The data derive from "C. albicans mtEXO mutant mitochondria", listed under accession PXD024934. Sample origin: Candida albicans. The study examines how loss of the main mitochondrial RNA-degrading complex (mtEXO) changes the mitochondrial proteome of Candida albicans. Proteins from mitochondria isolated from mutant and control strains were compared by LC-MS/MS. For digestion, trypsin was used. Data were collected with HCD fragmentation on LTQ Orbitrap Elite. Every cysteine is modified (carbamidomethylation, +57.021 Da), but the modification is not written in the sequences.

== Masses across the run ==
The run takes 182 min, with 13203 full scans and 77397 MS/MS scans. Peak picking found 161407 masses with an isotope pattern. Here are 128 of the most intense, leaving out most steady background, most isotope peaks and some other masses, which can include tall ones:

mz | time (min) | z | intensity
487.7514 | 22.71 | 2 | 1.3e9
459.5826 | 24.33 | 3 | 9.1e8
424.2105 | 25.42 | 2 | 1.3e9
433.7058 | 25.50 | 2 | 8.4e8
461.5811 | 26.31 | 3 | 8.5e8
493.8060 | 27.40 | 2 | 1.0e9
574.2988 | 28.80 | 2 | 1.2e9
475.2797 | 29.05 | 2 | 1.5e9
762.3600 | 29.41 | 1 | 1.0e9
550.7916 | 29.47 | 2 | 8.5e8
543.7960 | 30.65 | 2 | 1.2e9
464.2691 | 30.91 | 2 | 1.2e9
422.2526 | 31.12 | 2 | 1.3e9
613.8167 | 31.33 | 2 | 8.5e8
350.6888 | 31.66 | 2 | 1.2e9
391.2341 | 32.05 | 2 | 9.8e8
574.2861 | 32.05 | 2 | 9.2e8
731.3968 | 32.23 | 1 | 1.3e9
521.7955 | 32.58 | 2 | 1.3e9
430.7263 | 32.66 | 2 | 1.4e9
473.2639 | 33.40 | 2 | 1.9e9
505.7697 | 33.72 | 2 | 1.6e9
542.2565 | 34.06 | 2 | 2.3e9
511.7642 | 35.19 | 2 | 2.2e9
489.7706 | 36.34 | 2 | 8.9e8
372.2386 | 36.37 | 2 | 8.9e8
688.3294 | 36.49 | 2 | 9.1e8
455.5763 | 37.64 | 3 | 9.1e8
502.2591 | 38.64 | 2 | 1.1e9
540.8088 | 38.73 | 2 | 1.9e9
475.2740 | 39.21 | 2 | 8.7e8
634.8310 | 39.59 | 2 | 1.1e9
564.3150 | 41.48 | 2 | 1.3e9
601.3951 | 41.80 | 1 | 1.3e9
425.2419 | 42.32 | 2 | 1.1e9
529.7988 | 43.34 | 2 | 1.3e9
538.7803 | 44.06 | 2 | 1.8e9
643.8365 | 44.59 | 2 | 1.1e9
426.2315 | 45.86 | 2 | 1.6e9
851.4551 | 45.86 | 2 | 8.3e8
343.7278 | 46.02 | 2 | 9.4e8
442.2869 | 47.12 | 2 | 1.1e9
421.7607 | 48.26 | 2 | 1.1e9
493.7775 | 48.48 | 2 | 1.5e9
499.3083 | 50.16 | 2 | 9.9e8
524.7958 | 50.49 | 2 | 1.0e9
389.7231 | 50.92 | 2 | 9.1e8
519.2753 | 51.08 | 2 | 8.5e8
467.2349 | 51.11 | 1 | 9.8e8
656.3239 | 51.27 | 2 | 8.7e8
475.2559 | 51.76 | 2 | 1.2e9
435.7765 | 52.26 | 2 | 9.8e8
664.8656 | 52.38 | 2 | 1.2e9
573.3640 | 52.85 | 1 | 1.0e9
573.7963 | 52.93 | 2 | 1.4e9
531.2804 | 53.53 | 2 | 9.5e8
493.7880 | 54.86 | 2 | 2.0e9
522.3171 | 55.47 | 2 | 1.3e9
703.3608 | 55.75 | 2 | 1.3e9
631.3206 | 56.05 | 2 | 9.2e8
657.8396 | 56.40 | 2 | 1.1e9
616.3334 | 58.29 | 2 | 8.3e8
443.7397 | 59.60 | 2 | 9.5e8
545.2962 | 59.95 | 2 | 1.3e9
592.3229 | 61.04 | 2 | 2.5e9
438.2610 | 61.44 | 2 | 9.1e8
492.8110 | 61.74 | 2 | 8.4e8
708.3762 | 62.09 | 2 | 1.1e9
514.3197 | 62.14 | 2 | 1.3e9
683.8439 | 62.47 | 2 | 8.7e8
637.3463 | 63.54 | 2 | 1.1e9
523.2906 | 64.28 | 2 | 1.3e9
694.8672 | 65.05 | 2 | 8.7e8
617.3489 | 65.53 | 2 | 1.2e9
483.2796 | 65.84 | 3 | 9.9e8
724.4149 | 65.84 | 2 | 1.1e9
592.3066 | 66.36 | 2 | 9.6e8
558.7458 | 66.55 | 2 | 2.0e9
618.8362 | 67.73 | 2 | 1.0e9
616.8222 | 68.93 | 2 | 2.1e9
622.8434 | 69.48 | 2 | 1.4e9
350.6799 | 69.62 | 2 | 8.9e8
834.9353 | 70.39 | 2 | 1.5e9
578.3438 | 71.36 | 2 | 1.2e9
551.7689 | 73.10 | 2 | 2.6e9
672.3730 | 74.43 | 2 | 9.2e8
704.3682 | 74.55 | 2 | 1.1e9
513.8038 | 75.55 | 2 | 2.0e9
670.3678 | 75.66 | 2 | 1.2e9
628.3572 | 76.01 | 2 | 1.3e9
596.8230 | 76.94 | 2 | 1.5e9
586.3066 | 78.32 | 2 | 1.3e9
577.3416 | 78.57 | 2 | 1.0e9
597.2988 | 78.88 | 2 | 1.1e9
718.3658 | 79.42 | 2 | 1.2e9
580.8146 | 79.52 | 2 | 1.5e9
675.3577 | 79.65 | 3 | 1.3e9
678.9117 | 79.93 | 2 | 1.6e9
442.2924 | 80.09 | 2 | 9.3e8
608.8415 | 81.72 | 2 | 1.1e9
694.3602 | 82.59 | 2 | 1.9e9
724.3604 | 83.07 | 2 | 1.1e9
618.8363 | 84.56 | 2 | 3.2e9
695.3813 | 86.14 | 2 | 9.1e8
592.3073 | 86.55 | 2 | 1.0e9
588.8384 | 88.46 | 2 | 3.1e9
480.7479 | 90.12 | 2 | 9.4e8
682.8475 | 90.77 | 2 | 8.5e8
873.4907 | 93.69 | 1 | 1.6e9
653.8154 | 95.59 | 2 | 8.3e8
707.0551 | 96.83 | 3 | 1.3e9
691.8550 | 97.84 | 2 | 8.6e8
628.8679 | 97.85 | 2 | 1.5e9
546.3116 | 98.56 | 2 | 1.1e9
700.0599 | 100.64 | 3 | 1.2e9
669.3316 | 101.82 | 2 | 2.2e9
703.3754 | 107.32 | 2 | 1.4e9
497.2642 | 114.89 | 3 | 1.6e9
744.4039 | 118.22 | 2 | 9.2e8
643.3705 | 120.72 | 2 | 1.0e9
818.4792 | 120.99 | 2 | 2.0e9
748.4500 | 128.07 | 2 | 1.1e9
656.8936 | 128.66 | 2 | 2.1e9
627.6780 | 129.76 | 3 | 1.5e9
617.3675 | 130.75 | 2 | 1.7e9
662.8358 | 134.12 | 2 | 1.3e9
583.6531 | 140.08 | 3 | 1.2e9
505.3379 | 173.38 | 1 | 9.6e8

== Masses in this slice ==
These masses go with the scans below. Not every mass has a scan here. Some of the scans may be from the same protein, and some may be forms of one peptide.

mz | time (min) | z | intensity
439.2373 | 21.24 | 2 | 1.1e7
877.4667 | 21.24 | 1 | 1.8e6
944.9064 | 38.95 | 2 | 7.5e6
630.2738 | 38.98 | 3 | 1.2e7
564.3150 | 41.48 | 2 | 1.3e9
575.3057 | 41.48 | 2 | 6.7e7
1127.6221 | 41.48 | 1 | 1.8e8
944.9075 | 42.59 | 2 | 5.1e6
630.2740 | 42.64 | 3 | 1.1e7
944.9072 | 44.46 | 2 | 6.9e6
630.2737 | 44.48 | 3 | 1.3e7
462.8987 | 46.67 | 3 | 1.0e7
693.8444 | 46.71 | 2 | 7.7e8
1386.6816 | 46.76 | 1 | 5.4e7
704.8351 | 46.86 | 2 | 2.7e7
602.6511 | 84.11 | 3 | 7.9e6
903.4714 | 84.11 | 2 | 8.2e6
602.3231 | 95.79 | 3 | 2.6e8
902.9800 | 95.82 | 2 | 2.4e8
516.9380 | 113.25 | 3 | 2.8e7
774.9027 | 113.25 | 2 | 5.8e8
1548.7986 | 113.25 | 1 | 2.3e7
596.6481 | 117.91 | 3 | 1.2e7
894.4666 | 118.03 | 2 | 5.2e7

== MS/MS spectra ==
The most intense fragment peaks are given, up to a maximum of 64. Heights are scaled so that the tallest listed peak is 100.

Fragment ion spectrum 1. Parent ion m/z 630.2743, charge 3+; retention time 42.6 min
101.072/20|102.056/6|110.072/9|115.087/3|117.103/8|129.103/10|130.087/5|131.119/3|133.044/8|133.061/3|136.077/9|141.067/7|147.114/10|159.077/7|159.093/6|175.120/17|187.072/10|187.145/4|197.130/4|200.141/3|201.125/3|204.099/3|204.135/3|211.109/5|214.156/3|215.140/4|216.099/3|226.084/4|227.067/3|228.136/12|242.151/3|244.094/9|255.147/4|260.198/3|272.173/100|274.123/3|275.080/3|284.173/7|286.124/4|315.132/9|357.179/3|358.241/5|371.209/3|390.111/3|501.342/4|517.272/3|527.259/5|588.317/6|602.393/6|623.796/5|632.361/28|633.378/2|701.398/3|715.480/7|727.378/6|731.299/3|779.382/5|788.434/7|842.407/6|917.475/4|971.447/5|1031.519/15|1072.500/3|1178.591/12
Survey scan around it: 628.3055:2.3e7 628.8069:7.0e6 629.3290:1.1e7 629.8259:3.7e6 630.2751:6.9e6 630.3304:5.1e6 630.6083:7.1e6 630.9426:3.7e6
Identified fragments:
| m/z | ion |
|---|---|
| 147.11 | y1 |
| 284.17 | y2 |
| 527.26 | y4 |
| 727.38 | y6 |
| 842.41 | y7 |
| 971.45 | y8 |
| 1072.50 | y9 |
| 731.30 | y12++ |
| 187.07 | b2 |
| 315.13 | b3 |
| 129.10 | y1-H2O |
| 130.09 | y1-NH3 |
| 159.08 | a2 |
| 101.07 | Imm-Q |
| 102.06 | Imm-E |
| 110.07 | Imm-H |
| 133.04 | Imm-C(cam) |
Ranked matches:
1. ADQLCNDTEN(+0.98)SLNEHK	0.99
From: Heat shock protein SSC1, mitochondrial (SSC1, P83784)

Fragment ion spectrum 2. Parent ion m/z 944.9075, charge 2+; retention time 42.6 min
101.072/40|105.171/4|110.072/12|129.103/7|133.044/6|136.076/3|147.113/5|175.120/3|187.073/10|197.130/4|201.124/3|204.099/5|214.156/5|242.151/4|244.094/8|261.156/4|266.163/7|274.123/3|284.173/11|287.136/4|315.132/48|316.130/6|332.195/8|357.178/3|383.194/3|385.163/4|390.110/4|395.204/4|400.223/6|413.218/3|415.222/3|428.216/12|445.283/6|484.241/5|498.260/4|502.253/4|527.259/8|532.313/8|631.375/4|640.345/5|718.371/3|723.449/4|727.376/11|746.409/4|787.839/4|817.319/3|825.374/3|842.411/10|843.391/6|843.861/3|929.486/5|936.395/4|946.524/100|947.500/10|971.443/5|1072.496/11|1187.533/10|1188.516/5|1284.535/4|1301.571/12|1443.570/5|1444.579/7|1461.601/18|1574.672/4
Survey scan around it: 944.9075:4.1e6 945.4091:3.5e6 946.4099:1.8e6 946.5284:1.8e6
Same neutral mass as scan 1, in a different charge state and at about the same time. Recurring here: that scan's b3, y1, y2, y4, y6, y7, y8 and y9.
Identified fragments:
| m/z | ion |
|---|---|
| 147.11 | y1 |
| 284.17 | y2 |
| 413.22 | y3 |
| 527.26 | y4 |
| 640.35 | y5 |
| 727.38 | y6 |
| 842.41 | y7 |
| 971.44 | y8 |
| 1072.50 | y9 |
| 1187.53 | y10 |
| 1301.57 | y11 |
| 1461.60 | y12 |
| 1574.67 | y13 |
| 787.84 | y13++ |
| 187.07 | b2 |
| 315.13 | b3 |
| 428.22 | b4 |
| 817.32 | b7 |
| 129.10 | y1-H2O |
| 266.16 | y2-H2O |
| 395.20 | y3-H2O |
| 825.37 | y7-NH3 |
| 1284.54 | y11-NH3 |
| 1444.58 | y12-NH3 |
| 287.14 | a3 |
| 400.22 | a4 |
| 936.40 | p-NH3++ |
| 201.12 | internal SL |
| 214.16 | internal QL-CO |
| 242.15 | internal QL |
| 244.09 | internal DQ |
| 274.12 | internal LC |
| 357.18 | internal DQL |
| 390.11 | internal CND |
| 101.07 | Imm-Q |
| 110.07 | Imm-H |
| 133.04 | Imm-C(cam) |
Ranked matches:
1. ADQLCNDTEN(+0.98)SLNEHK	0.99
From: Heat shock protein SSC1, mitochondrial (SSC1, P83784)

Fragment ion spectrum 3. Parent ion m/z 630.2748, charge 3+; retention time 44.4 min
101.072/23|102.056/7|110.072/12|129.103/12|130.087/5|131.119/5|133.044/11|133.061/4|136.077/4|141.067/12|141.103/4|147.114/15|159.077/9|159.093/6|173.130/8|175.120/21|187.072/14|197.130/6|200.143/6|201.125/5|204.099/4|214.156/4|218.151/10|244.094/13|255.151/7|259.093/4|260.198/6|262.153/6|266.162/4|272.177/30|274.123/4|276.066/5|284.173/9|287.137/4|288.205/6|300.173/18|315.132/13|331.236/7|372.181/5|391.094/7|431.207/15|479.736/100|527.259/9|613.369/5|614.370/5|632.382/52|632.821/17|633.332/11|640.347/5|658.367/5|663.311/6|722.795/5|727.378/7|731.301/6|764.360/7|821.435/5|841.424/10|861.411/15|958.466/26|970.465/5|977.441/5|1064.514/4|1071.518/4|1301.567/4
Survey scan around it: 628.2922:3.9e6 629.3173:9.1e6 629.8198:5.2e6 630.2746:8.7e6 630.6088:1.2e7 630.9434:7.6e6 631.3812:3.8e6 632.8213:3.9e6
The same precursor as scan 1, but 2 min later. A modification may sit on another residue here, which would move the fragments between the two sites. Shared peaks include that scan's b2, b3, y1, y2, y4, y6 and y12++.
Identified fragments:
| m/z | ion |
|---|---|
| 147.11 | y1 |
| 284.17 | y2 |
| 527.26 | y4 |
| 640.35 | y5 |
| 727.38 | y6 |
| 841.42 | y7 |
| 970.47 | y8 |
| 1071.52 | y9 |
| 1301.57 | y11 |
| 731.30 | y12++ |
| 187.07 | b2 |
| 315.13 | b3 |
| 129.10 | y1-H2O |
| 130.09 | y1-NH3 |
| 266.16 | y2-H2O |
| 722.80 | y12-NH3++ |
| 159.08 | a2 |
| 287.14 | a3 |
| 101.07 | Imm-Q |
| 102.06 | Imm-E |
| 110.07 | Imm-H |
| 133.04 | Imm-C(cam) |
Ranked matches:
1. ADQLCN(+0.98)DTENSLNEHK	0.95
From: Heat shock protein SSC1, mitochondrial (SSC1, P83784)

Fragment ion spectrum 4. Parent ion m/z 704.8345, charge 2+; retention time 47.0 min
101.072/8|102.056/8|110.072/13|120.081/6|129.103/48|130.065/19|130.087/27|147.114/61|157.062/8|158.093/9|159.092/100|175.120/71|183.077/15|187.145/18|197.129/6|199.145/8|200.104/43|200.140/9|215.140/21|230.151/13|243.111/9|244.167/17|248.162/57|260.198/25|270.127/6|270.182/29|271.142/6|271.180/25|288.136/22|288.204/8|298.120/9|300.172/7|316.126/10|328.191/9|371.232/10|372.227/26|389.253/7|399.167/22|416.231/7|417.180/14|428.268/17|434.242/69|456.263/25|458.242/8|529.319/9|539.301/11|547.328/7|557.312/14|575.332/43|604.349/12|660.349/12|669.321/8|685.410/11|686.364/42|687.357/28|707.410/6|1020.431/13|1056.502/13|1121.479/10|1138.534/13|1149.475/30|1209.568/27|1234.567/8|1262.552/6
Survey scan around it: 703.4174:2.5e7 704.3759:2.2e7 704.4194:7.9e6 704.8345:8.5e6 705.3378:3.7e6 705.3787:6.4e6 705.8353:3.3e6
Identified fragments:
| m/z | ion |
|---|---|
| 147.11 | y1 |
| 260.20 | y2 |
| 1138.53 | y10 |
| 1209.57 | y11 |
| 669.32 | y12++ |
| 200.10 | b2 |
| 271.14 | b3 |
| 1020.43 | b10 |
| 1149.48 | b11 |
| 1262.55 | b12 |
| 129.10 | y1-H2O |
| 130.09 | y1-NH3 |
| 371.23 | y3-H2O |
| 183.08 | b2-NH3 |
| 1121.48 | a11 |
| 1234.57 | a12 |
| 101.07 | Imm-Q |
| 102.06 | Imm-E |
Ranked matches:
1. AQAGEEVSPEELK, carrying a sodium ion in place of a proton (+21.982 Da) at an undetermined site	0.90
From: Heat shock protein SSC1, mitochondrial (SSC1, P83784)

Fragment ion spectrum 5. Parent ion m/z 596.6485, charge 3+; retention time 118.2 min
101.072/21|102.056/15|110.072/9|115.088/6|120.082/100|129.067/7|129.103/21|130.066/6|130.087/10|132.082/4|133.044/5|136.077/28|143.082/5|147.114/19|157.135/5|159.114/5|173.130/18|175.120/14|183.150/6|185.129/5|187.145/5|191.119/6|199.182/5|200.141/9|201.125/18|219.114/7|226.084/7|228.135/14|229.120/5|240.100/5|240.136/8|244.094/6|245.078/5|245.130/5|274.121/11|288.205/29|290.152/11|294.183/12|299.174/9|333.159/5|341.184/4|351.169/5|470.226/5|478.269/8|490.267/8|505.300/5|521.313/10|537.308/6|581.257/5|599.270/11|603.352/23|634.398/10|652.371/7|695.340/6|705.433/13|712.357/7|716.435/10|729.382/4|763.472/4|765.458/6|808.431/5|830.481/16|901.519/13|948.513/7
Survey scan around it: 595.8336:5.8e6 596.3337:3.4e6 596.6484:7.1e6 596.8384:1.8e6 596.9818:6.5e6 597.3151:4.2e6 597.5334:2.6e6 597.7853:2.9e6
Identified fragments:
| m/z | ion |
|---|---|
| 147.11 | y1 |
| 294.18 | y2 |
| 521.31 | y4 |
| 634.40 | y5 |
| 705.43 | y6 |
| 948.51 | y8 |
| 240.14 | b2 |
| 341.18 | b3 |
| 470.23 | b4 |
| 599.27 | b5 |
| 712.36 | b6 |
| 129.10 | y1-H2O |
| 130.09 | y1-NH3 |
| 581.26 | b5-H2O |
| 299.17 | internal AIN |
| 101.07 | Imm-Q |
| 102.06 | Imm-E |
| 120.08 | Imm-F |
Ranked matches:
1. (-17.03)-QKTEELQNEAINLFK	0.99
From: Heat shock protein SSC1, mitochondrial (SSC1, P83784)
Likely interfering peptide: AAFANIISDLR (2+), giving b2 143.08, y1 175.12, y2 288.21, b3 290.15, y4 490.27, y5 603.35, y6 716.44, y7 830.48, y8 901.52

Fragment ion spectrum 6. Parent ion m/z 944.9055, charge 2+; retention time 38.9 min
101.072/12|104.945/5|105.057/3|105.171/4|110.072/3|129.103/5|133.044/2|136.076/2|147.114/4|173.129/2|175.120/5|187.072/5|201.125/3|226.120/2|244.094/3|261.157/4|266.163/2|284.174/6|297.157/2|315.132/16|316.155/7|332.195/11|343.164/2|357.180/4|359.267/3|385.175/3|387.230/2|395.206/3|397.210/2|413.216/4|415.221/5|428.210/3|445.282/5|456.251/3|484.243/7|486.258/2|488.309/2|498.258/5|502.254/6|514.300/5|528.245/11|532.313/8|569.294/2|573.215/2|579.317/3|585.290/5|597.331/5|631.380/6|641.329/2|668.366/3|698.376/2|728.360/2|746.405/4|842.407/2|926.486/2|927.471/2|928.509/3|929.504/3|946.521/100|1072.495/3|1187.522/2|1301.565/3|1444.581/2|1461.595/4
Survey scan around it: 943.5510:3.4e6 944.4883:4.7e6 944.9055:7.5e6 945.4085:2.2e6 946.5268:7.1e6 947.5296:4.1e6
Same precursor as scan 2, but 4 min earlier. A modification may sit on another residue here, which would move the fragments between the two sites. Shared peaks include that scan's y1, y2, y3, y7, y9, y10, y11 and y12.
Identified fragments:
| m/z | ion |
|---|---|
| 147.11 | y1 |
| 284.17 | y2 |
| 413.22 | y3 |
| 528.25 | y4 |
| 641.33 | y5 |
| 728.36 | y6 |
| 842.41 | y7 |
| 1072.50 | y9 |
| 1187.52 | y10 |
| 1301.57 | y11 |
| 1461.60 | y12 |
| 187.07 | b2 |
| 315.13 | b3 |
| 129.10 | y1-H2O |
| 266.16 | y2-H2O |
| 395.21 | y3-H2O |
| 1444.58 | y12-NH3 |
| 316.16 | internal SLN(+0.98) |
| 357.18 | internal DQL |
| 101.07 | Imm-Q |
| 110.07 | Imm-H |
| 133.04 | Imm-C(cam) |
Ranked matches:
1. ADQLCNDTENSLN(+0.98)EHK	0.99
From: Heat shock protein SSC1, mitochondrial (SSC1, P83784)

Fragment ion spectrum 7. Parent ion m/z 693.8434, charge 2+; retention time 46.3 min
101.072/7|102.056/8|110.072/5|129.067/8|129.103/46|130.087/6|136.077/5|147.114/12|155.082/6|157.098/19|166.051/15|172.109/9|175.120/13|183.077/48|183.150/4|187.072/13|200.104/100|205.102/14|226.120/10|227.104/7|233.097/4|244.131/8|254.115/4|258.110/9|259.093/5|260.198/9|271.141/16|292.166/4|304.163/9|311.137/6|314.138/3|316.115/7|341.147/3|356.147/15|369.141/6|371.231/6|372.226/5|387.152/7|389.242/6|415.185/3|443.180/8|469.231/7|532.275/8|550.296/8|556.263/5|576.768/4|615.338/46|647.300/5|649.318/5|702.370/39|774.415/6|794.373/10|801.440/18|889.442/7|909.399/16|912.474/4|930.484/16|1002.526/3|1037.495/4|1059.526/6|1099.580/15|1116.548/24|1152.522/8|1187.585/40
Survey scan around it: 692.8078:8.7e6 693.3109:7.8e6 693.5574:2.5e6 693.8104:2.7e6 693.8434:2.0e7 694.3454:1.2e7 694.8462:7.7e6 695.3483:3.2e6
Relative to scan 4, this peptide measures about 21.98 Da lighter. Recurring here: that scan's b2, b3, y1 and y2. Shifted by that mass: that scan's y10 to 1116.55, y11 to 1187.59.
Identified fragments:
| m/z | ion |
|---|---|
| 147.11 | y1 |
| 260.20 | y2 |
| 389.24 | y3 |
| 615.34 | y5 |
| 702.37 | y6 |
| 801.44 | y7 |
| 930.48 | y8 |
| 1059.53 | y9 |
| 1116.55 | y10 |
| 1187.59 | y11 |
| 200.10 | b2 |
| 271.14 | b3 |
| 129.10 | y1-H2O |
| 130.09 | y1-NH3 |
| 371.23 | y3-H2O |
| 912.47 | y8-H2O |
| 649.32 | y12-H2O++ |
| 183.08 | b2-NH3 |
| 254.12 | b3-NH3 |
| 311.14 | b4-NH3 |
| 172.11 | a2 |
| 129.07 | internal AG |
| 187.07 | internal GE |
| 227.10 | internal PE |
| 258.11 | internal AGE |
| 259.09 | internal EE |
| 314.14 | internal SPE |
| 316.12 | internal GEE |
| 356.15 | internal PEE |
| 387.15 | internal AGEE |
| 415.19 | internal GEEV |
| 443.18 | internal SPEE |
| 469.23 | internal PEEL |
| 101.07 | Imm-Q |
| 102.06 | Imm-E |
Ranked matches:
1. AQAGEEVSPEELK	0.99
From: Heat shock protein SSC1, mitochondrial (SSC1, P83784)
Likely interfering peptide: TMDKDFDVEER (2+), giving y1 175.12, b2 233.10, y2 304.16, y4 532.28, y5 647.30, y6 794.37, y7 909.40, y8 1037.50, y9 1152.52

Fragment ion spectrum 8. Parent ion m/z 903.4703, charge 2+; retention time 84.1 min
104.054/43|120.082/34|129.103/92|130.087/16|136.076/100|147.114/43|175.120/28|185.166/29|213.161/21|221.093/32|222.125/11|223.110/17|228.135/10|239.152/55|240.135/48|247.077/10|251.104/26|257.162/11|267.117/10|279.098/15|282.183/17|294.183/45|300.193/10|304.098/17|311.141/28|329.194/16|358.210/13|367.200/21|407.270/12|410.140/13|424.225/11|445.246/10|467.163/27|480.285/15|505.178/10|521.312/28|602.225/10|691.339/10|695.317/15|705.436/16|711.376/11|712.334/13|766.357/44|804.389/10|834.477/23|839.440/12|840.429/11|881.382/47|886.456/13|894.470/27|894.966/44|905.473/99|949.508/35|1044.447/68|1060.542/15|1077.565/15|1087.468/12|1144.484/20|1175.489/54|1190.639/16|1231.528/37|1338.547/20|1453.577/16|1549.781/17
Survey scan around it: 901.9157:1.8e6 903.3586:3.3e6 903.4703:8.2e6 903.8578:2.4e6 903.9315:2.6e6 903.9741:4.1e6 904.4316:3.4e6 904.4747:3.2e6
Against scan 5, this peptide measures about 18.00 Da heavier. Shared peaks include that scan's y1, y2, y4 and y6.
Identified fragments:
| m/z | ion |
|---|---|
| 147.11 | y1 |
| 294.18 | y2 |
| 407.27 | y3 |
| 521.31 | y4 |
| 705.44 | y6 |
| 834.48 | y7 |
| 949.51 | y8 |
| 1077.57 | y9 |
| 1190.64 | y10 |
| 1549.78 | y13 |
| 839.44 | y14++ |
| 257.16 | b2 |
| 358.21 | b3 |
| 129.10 | y1-H2O |
| 130.09 | y1-NH3 |
| 1060.54 | y9-NH3 |
| 239.15 | b2-H2O |
| 240.14 | b2-NH3 |
| 711.38 | b6-H2O |
| 691.34 | b12-H2O++ |
| 894.47 | p-H2O++ |
| 894.97 | p-NH3++ |
| 120.08 | Imm-F |
Ranked matches:
1. QKTEELQN(+0.98)EAINLFK	0.99
From: Heat shock protein SSC1, mitochondrial (SSC1, P83784)

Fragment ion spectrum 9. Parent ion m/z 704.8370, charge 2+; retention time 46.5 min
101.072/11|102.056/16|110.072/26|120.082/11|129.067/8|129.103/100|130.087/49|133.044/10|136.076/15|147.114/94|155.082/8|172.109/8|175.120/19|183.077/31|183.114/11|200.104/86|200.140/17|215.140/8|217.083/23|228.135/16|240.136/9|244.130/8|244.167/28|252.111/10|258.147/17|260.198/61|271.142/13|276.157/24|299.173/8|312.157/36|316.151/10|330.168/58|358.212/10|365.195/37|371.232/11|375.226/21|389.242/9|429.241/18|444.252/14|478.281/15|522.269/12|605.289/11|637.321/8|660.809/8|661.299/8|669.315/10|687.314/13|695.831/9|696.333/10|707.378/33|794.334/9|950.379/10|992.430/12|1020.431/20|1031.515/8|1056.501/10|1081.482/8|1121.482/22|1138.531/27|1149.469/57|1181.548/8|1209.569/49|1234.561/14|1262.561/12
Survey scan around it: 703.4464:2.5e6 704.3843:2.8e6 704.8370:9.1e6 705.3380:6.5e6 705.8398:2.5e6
The same precursor as scan 4. Shared peaks include that scan's b10, b11, b12, y1, y2, y10, y11 and y12++.
Identified fragments:
| m/z | ion |
|---|---|
| 147.11 | y1 |
| 260.20 | y2 |
| 389.24 | y3 |
| 637.32 | y5 |
| 1138.53 | y10 |
| 1209.57 | y11 |
| 605.29 | y11++ |
| 669.32 | y12++ |
| 200.10 | b2 |
| 271.14 | b3 |
| 1020.43 | b10 |
| 1149.47 | b11 |
| 1262.56 | b12 |
| 129.10 | y1-H2O |
| 130.09 | y1-NH3 |
| 371.23 | y3-H2O |
| 660.81 | y12-NH3++ |
| 183.08 | b2-NH3 |
| 172.11 | a2 |
| 992.43 | a10 |
| 1121.48 | a11 |
| 1234.56 | a12 |
| 695.83 | p-H2O++ |
| 129.07 | internal AG |
| 316.15 | internal EVS |
| 101.07 | Imm-Q |
| 102.06 | Imm-E |
| 696.33 | p-H2O++ iso1 |
Ranked matches:
1. AQAGEEVSPEELK with a sodium ion in place of a proton (+21.982 Da); the site is not settled	0.90
From: Heat shock protein SSC1, mitochondrial (SSC1, P83784)

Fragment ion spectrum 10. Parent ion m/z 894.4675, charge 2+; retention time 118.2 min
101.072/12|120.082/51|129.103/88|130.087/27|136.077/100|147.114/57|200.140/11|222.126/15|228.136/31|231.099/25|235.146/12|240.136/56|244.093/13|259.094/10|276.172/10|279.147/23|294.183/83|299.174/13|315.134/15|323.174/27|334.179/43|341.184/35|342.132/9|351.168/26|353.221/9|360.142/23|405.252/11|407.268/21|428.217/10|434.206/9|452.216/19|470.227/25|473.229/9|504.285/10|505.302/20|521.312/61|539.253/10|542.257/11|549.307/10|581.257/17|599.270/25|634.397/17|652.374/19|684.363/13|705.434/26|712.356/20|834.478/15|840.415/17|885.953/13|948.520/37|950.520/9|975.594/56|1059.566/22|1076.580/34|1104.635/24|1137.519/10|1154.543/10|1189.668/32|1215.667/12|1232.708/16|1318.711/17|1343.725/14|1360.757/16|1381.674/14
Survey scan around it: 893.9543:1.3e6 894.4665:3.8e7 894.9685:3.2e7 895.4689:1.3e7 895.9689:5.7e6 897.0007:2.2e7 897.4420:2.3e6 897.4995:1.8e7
The same neutral mass as scan 5, at another charge and at about the same time. Recurring here: that scan's b5, b6, y1, y2, y4, y5, y6 and y8.
Identified fragments:
| m/z | ion |
|---|---|
| 147.11 | y1 |
| 294.18 | y2 |
| 407.27 | y3 |
| 521.31 | y4 |
| 634.40 | y5 |
| 705.43 | y6 |
| 834.48 | y7 |
| 948.52 | y8 |
| 1076.58 | y9 |
| 1189.67 | y10 |
| 1318.71 | y11 |
| 240.14 | b2 |
| 341.18 | b3 |
| 470.23 | b4 |
| 599.27 | b5 |
| 712.36 | b6 |
| 840.42 | b7 |
| 542.26 | b9++ |
| 1154.54 | b10 |
| 1381.67 | b12 |
| 129.10 | y1-H2O |
| 130.09 | y1-NH3 |
| 276.17 | y2-H2O |
| 504.29 | y4-NH3 |
| 222.13 | b2-H2O |
| 323.17 | b3-H2O |
| 452.22 | b4-H2O |
| 581.26 | b5-H2O |
| 1137.52 | b10-NH3 |
| 684.36 | a6 |
| 885.95 | p-NH3++ |
| 200.14 | internal IN-CO |
| 228.14 | internal IN |
| 231.10 | internal TE |
| 244.09 | internal NE |
| 259.09 | internal EE |
| 299.17 | internal AIN |
| 315.13 | internal NEA |
| 342.13 | internal TEE-H2O |
| 360.14 | internal TEE |
| 428.22 | internal NEAI |
| 473.23 | internal TEEL |
| 101.07 | Imm-Q |
| 120.08 | Imm-F |
Ranked matches:
1. (-17.03)-QKTEELQNEAINLFK	0.99
From: Heat shock protein SSC1, mitochondrial (SSC1, P83784)

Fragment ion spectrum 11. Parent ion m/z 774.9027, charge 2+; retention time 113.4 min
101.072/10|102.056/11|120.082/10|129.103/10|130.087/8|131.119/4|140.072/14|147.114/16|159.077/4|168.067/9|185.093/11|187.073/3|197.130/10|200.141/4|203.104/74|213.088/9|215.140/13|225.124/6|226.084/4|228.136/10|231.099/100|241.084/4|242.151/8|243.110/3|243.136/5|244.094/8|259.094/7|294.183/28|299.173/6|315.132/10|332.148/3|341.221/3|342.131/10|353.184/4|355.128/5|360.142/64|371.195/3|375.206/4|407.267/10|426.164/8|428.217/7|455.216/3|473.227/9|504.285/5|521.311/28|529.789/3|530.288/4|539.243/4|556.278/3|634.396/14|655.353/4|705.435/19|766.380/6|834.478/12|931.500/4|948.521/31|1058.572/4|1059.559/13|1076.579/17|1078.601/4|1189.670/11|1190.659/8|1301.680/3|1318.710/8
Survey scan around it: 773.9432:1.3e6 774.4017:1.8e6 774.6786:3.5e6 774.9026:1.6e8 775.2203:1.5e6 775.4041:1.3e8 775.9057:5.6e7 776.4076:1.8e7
Compared with scan 10, the neutral mass is about 239.13 Da lighter. Shared peaks include scan 10's y4, y5, y6, y7, y8, y9, y10 and y11. Moved by the same mass: scan 10's b4 to 231.10 (b2 here), b5 to 360.14 (b3 here), b6 to 473.23 (b4 here).
Identified fragments:
| m/z | ion |
|---|---|
| 147.11 | y1 |
| 294.18 | y2 |
| 407.27 | y3 |
| 521.31 | y4 |
| 634.40 | y5 |
| 705.44 | y6 |
| 834.48 | y7 |
| 948.52 | y8 |
| 1076.58 | y9 |
| 1189.67 | y10 |
| 1318.71 | y11 |
| 231.10 | b2 |
| 360.14 | b3 |
| 473.23 | b4 |
| 129.10 | y1-H2O |
| 130.09 | y1-NH3 |
| 504.29 | y4-NH3 |
| 931.50 | y8-NH3 |
| 1058.57 | y9-H2O |
| 1059.56 | y9-NH3 |
| 529.79 | y9-H2O++ |
| 1301.68 | y11-NH3 |
| 213.09 | b2-H2O |
| 342.13 | b3-H2O |
| 455.22 | b4-H2O |
| 203.10 | a2 |
| 332.15 | a3 |
| 200.14 | internal IN-CO |
| 215.14 | internal EL-CO |
| 225.12 | internal EL-H2O |
| 226.08 | internal NE-H2O |
| 228.14 | internal IN |
| 241.08 | internal EE-H2O |
| 242.15 | internal LQ |
| 243.11 | internal QN |
| 243.14 | internal EL |
| 244.09 | internal NE |
| 259.09 | internal EE |
| 299.17 | internal AIN |
| 315.13 | internal NEA |
| 341.22 | internal INL |
| 353.18 | internal ELQ-H2O |
| 371.20 | internal ELQ |
| 375.21 | internal NLF |
| 428.22 | internal NEAI |
| 101.07 | Imm-Q |
| 102.06 | Imm-E |
| 120.08 | Imm-F |
Ranked matches:
1. TEELQNEAINLFK	0.99
From: Heat shock protein SSC1, mitochondrial (SSC1, P83784)

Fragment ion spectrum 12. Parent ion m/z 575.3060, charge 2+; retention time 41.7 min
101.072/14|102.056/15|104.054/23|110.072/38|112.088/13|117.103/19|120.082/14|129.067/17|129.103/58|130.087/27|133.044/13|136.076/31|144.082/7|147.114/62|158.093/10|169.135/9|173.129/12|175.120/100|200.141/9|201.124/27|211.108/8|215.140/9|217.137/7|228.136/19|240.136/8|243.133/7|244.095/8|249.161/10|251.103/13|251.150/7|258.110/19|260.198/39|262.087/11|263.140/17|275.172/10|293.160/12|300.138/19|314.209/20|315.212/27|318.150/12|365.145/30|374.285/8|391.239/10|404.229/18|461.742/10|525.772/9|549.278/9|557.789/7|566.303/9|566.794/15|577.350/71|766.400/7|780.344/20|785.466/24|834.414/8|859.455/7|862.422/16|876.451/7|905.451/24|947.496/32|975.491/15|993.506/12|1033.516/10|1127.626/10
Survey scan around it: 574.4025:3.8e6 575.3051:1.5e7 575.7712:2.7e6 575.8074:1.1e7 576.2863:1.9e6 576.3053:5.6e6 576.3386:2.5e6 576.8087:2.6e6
Identified fragments:
| m/z | ion |
|---|---|
| 175.12 | y1 |
| 785.47 | y6 |
| 461.74 | y7++ |
| 525.77 | y8++ |
| 228.14 | b2 |
| 365.15 | b3 |
| 975.49 | b8 |
| 158.09 | y1-NH3 |
| 905.45 | y7-NH3 |
| 1033.52 | y8-NH3 |
| 211.11 | b2-NH3 |
| 200.14 | a2 |
| 947.50 | a8 |
| 566.30 | p-H2O++ |
| 566.79 | p-NH3++ |
| 101.07 | Imm-Q |
| 112.09 | Imm-R-NH3 |
Ranked matches:
1. VQDQIQQLR with a sodium ion in place of a proton (+21.982 Da) (unlocalised)	0.90
From: Heat shock protein SSC1, mitochondrial (SSC1, P83784)

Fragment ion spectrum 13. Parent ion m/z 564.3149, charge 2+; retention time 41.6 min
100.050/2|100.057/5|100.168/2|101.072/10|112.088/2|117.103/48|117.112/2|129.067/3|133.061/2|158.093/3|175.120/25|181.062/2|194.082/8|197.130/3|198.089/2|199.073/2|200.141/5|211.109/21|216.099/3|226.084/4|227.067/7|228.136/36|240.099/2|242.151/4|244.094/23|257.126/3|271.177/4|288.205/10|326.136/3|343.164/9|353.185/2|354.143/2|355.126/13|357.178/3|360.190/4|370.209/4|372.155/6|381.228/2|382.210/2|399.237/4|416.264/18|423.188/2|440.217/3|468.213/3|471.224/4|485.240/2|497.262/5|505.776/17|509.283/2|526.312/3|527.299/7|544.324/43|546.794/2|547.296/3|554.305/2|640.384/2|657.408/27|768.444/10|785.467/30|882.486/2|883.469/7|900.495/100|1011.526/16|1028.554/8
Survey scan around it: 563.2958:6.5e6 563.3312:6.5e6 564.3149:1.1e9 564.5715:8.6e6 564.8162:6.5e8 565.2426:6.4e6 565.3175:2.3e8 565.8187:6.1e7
Relative to scan 12, the neutral mass is about 21.98 Da lighter. Recurring here: that scan's b2, y1 and y6. Shifted by that mass: scan 12's b3 to 343.16.
Identified fragments:
| m/z | ion |
|---|---|
| 175.12 | y1 |
| 288.21 | y2 |
| 416.26 | y3 |
| 544.32 | y4 |
| 657.41 | y5 |
| 785.47 | y6 |
| 900.50 | y7 |
| 1028.55 | y8 |
| 228.14 | b2 |
| 343.16 | b3 |
| 471.22 | b4 |
| 158.09 | y1-NH3 |
| 271.18 | y2-NH3 |
| 399.24 | y3-NH3 |
| 526.31 | y4-H2O |
| 527.30 | y4-NH3 |
| 640.38 | y5-NH3 |
| 768.44 | y6-NH3 |
| 882.49 | y7-H2O |
| 883.47 | y7-NH3 |
| 1011.53 | y8-NH3 |
| 505.78 | y8-H2O++ |
| 211.11 | b2-NH3 |
| 326.14 | b3-NH3 |
| 200.14 | a2 |
| 216.10 | internal QD-CO |
| 242.15 | internal QI |
| 244.09 | internal QD |
| 257.13 | internal QQ |
| 357.18 | internal DQI |
| 370.21 | internal QIQ |
| 372.16 | internal QDQ |
| 485.24 | internal QDQI |
| 101.07 | Imm-Q |
| 112.09 | Imm-R-NH3 |
Ranked matches:
1. VQDQIQQLR	0.99
From: Heat shock protein SSC1, mitochondrial (SSC1, P83784)

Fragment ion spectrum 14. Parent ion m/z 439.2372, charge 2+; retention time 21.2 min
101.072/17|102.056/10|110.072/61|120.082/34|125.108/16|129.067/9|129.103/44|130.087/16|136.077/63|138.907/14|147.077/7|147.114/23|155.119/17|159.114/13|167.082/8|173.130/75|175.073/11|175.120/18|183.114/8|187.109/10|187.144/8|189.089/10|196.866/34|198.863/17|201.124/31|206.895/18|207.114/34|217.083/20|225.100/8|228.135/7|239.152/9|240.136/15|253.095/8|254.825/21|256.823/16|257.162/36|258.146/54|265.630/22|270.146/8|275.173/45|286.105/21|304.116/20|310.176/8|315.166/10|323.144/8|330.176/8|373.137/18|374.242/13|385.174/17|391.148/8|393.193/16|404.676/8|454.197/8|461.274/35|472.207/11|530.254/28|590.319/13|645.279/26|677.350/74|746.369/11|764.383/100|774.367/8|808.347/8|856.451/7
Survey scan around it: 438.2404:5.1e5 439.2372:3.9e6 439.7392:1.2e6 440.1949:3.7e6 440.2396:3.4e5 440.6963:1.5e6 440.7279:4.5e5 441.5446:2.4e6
Identified fragments:
| m/z | ion |
|---|---|
| 147.11 | y1 |
| 275.17 | y2 |
| 374.24 | y3 |
| 461.27 | y4 |
| 590.32 | y5 |
| 677.35 | y6 |
| 764.38 | y7 |
| 201.12 | b2 |
| 129.10 | y1-H2O |
| 130.09 | y1-NH3 |
| 257.16 | y2-H2O |
| 258.15 | y2-NH3 |
| 330.18 | y6-H2O++ |
| 746.37 | y7-H2O |
| 183.11 | b2-H2O |
| 270.15 | b3-H2O |
| 173.13 | a2 |
| 286.11 | internal SSE-H2O |
| 304.12 | internal SSE |
| 315.17 | internal SVQ |
| 391.15 | internal SSES |
| 101.07 | Imm-Q |
| 102.06 | Imm-E |
Ranked matches:
1. LSSESVQK	0.99
From: Heat shock protein SSC1, mitochondrial (SSC1, P83784)

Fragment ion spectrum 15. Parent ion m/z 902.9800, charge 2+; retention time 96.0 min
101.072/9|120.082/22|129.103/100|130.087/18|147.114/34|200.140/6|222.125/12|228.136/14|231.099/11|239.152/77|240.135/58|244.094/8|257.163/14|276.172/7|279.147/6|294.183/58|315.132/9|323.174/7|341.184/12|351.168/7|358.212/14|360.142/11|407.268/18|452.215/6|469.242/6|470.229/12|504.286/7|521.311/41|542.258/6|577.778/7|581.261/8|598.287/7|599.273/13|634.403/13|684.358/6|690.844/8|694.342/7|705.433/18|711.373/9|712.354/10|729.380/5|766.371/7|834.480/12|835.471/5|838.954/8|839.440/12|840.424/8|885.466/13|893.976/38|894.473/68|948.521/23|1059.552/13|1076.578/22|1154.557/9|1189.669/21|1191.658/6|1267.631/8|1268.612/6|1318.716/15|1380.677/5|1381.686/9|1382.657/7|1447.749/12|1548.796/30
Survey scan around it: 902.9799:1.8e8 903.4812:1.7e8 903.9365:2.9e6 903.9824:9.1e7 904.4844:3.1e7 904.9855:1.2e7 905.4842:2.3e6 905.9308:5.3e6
Compared with scan 8, this peptide measures about 0.98 Da lighter. The peaks in common include scan 8's b2, b3, y1, y2, y3, y4, y6 and y7. Moved by the same mass, divided by the ion's charge: that scan's y8 to 948.52, y9 to 1076.58, y10 to 1189.67, y13 to 1548.80, y14++ to 838.95.
Identified fragments:
| m/z | ion |
|---|---|
| 147.11 | y1 |
| 294.18 | y2 |
| 407.27 | y3 |
| 521.31 | y4 |
| 634.40 | y5 |
| 705.43 | y6 |
| 834.48 | y7 |
| 948.52 | y8 |
| 1076.58 | y9 |
| 1189.67 | y10 |
| 1318.72 | y11 |
| 1447.75 | y12 |
| 1548.80 | y13 |
| 838.95 | y14++ |
| 257.16 | b2 |
| 358.21 | b3 |
| 729.38 | b6 |
| 129.10 | y1-H2O |
| 130.09 | y1-NH3 |
| 276.17 | y2-H2O |
| 504.29 | y4-NH3 |
| 1059.55 | y9-NH3 |
| 239.15 | b2-H2O |
| 240.14 | b2-NH3 |
| 341.18 | b3-NH3 |
| 469.24 | b4-H2O |
| 470.23 | b4-NH3 |
| 598.29 | b5-H2O |
| 599.27 | b5-NH3 |
| 711.37 | b6-H2O |
| 712.35 | b6-NH3 |
| 839.44 | b7-H2O |
| 840.42 | b7-NH3 |
| 542.26 | b9-NH3++ |
| 577.78 | b10-NH3++ |
| 1267.63 | b11-NH3 |
| 1380.68 | b12-H2O |
| 1381.69 | b12-NH3 |
| 690.84 | b12-H2O++ |
| 101.07 | a1 |
| 893.98 | p-H2O++ |
| 894.47 | p-NH3++ |
| 200.14 | internal IN-CO |
| 228.14 | internal IN |
| 231.10 | internal TE |
| 244.09 | internal NE |
| 315.13 | internal NEA |
| 360.14 | internal TEE |
| 120.08 | Imm-F |
Ranked matches:
1. QKTEELQNEAINLFK	0.99
From: Heat shock protein SSC1, mitochondrial (SSC1, P83784)

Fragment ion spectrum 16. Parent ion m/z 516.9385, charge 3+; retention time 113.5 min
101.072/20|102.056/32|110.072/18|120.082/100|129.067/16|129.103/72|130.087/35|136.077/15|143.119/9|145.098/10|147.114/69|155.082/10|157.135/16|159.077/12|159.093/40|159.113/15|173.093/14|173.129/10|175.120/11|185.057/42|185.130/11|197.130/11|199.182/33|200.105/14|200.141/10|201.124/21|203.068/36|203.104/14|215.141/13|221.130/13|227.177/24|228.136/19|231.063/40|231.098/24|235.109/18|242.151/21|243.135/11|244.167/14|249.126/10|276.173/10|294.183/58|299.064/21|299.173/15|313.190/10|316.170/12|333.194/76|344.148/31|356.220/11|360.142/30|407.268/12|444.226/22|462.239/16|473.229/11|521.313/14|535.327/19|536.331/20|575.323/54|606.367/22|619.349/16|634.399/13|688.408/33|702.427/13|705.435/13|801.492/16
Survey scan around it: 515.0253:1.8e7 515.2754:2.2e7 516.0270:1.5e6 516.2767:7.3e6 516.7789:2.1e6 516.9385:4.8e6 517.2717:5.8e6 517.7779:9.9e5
The same neutral mass as scan 11, at another charge and at about the same time. Shared peaks include scan 11's b3, b4, y1, y2, y3, y4, y5 and y6.
Identified fragments:
| m/z | ion |
|---|---|
| 147.11 | y1 |
| 294.18 | y2 |
| 407.27 | y3 |
| 521.31 | y4 |
| 634.40 | y5 |
| 705.44 | y6 |
| 231.10 | b2 |
| 360.14 | b3 |
| 473.23 | b4 |
| 129.10 | y1-H2O |
| 130.09 | y1-NH3 |
| 276.17 | y2-H2O |
| 688.41 | y6-NH3 |
| 203.10 | a2 |
| 299.17 | internal AIN |
| 101.07 | Imm-Q |
| 102.06 | Imm-E |
| 120.08 | Imm-F |
Ranked matches:
1. TEELQNEAINLFK	0.99
From: Heat shock protein SSC1, mitochondrial (SSC1, P83784)

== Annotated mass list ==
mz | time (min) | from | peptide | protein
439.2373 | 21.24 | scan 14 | LSSESVQK | SSC1
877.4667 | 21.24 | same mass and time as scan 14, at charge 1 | LSSESVQK | SSC1
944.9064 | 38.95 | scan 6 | ADQLCNDTENSLN(+0.98)EHK | SSC1
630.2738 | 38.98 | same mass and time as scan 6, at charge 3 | ADQLCNDTENSLN(+0.98)EHK | SSC1
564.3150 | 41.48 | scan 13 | VQDQIQQLR | SSC1
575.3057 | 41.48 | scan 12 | VQDQIQQLR with a sodium ion in place of a proton (+21.982 Da) (unlocalised) | SSC1
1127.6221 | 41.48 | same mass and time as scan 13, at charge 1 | VQDQIQQLR | SSC1
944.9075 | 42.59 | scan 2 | ADQLCNDTEN(+0.98)SLNEHK | SSC1
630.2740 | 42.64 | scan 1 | ADQLCNDTEN(+0.98)SLNEHK | SSC1
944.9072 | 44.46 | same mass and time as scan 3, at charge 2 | ADQLCN(+0.98)DTENSLNEHK | SSC1
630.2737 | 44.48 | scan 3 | ADQLCN(+0.98)DTENSLNEHK | SSC1
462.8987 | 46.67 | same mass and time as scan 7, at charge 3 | AQAGEEVSPEELK | SSC1
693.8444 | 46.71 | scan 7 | AQAGEEVSPEELK | SSC1
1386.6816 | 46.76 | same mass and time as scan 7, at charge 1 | AQAGEEVSPEELK | SSC1
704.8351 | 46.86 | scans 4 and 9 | AQAGEEVSPEELK plus a sodium ion in place of a proton (+21.982 Da), site not determined | SSC1
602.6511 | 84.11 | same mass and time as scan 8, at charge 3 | QKTEELQN(+0.98)EAINLFK | SSC1
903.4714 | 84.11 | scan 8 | QKTEELQN(+0.98)EAINLFK | SSC1
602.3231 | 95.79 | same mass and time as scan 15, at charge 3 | QKTEELQNEAINLFK | SSC1
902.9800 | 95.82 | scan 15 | QKTEELQNEAINLFK | SSC1
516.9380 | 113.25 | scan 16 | TEELQNEAINLFK | SSC1
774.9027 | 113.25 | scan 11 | TEELQNEAINLFK | SSC1
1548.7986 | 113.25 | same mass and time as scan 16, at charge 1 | TEELQNEAINLFK | SSC1
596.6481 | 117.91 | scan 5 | (-17.03)-QKTEELQNEAINLFK | SSC1
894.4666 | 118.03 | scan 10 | (-17.03)-QKTEELQNEAINLFK | SSC1

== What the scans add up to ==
- Scans 1, 2, 3, 4, 5, 6, 7, 8, 9, 10, 11, 12, 13, 14, 15 and 16: 6 peptides of Heat shock protein SSC1, mitochondrial (SSC1, P83784). These scans cover residues 563-578, 581-597 and 603-630 of its 648 residues.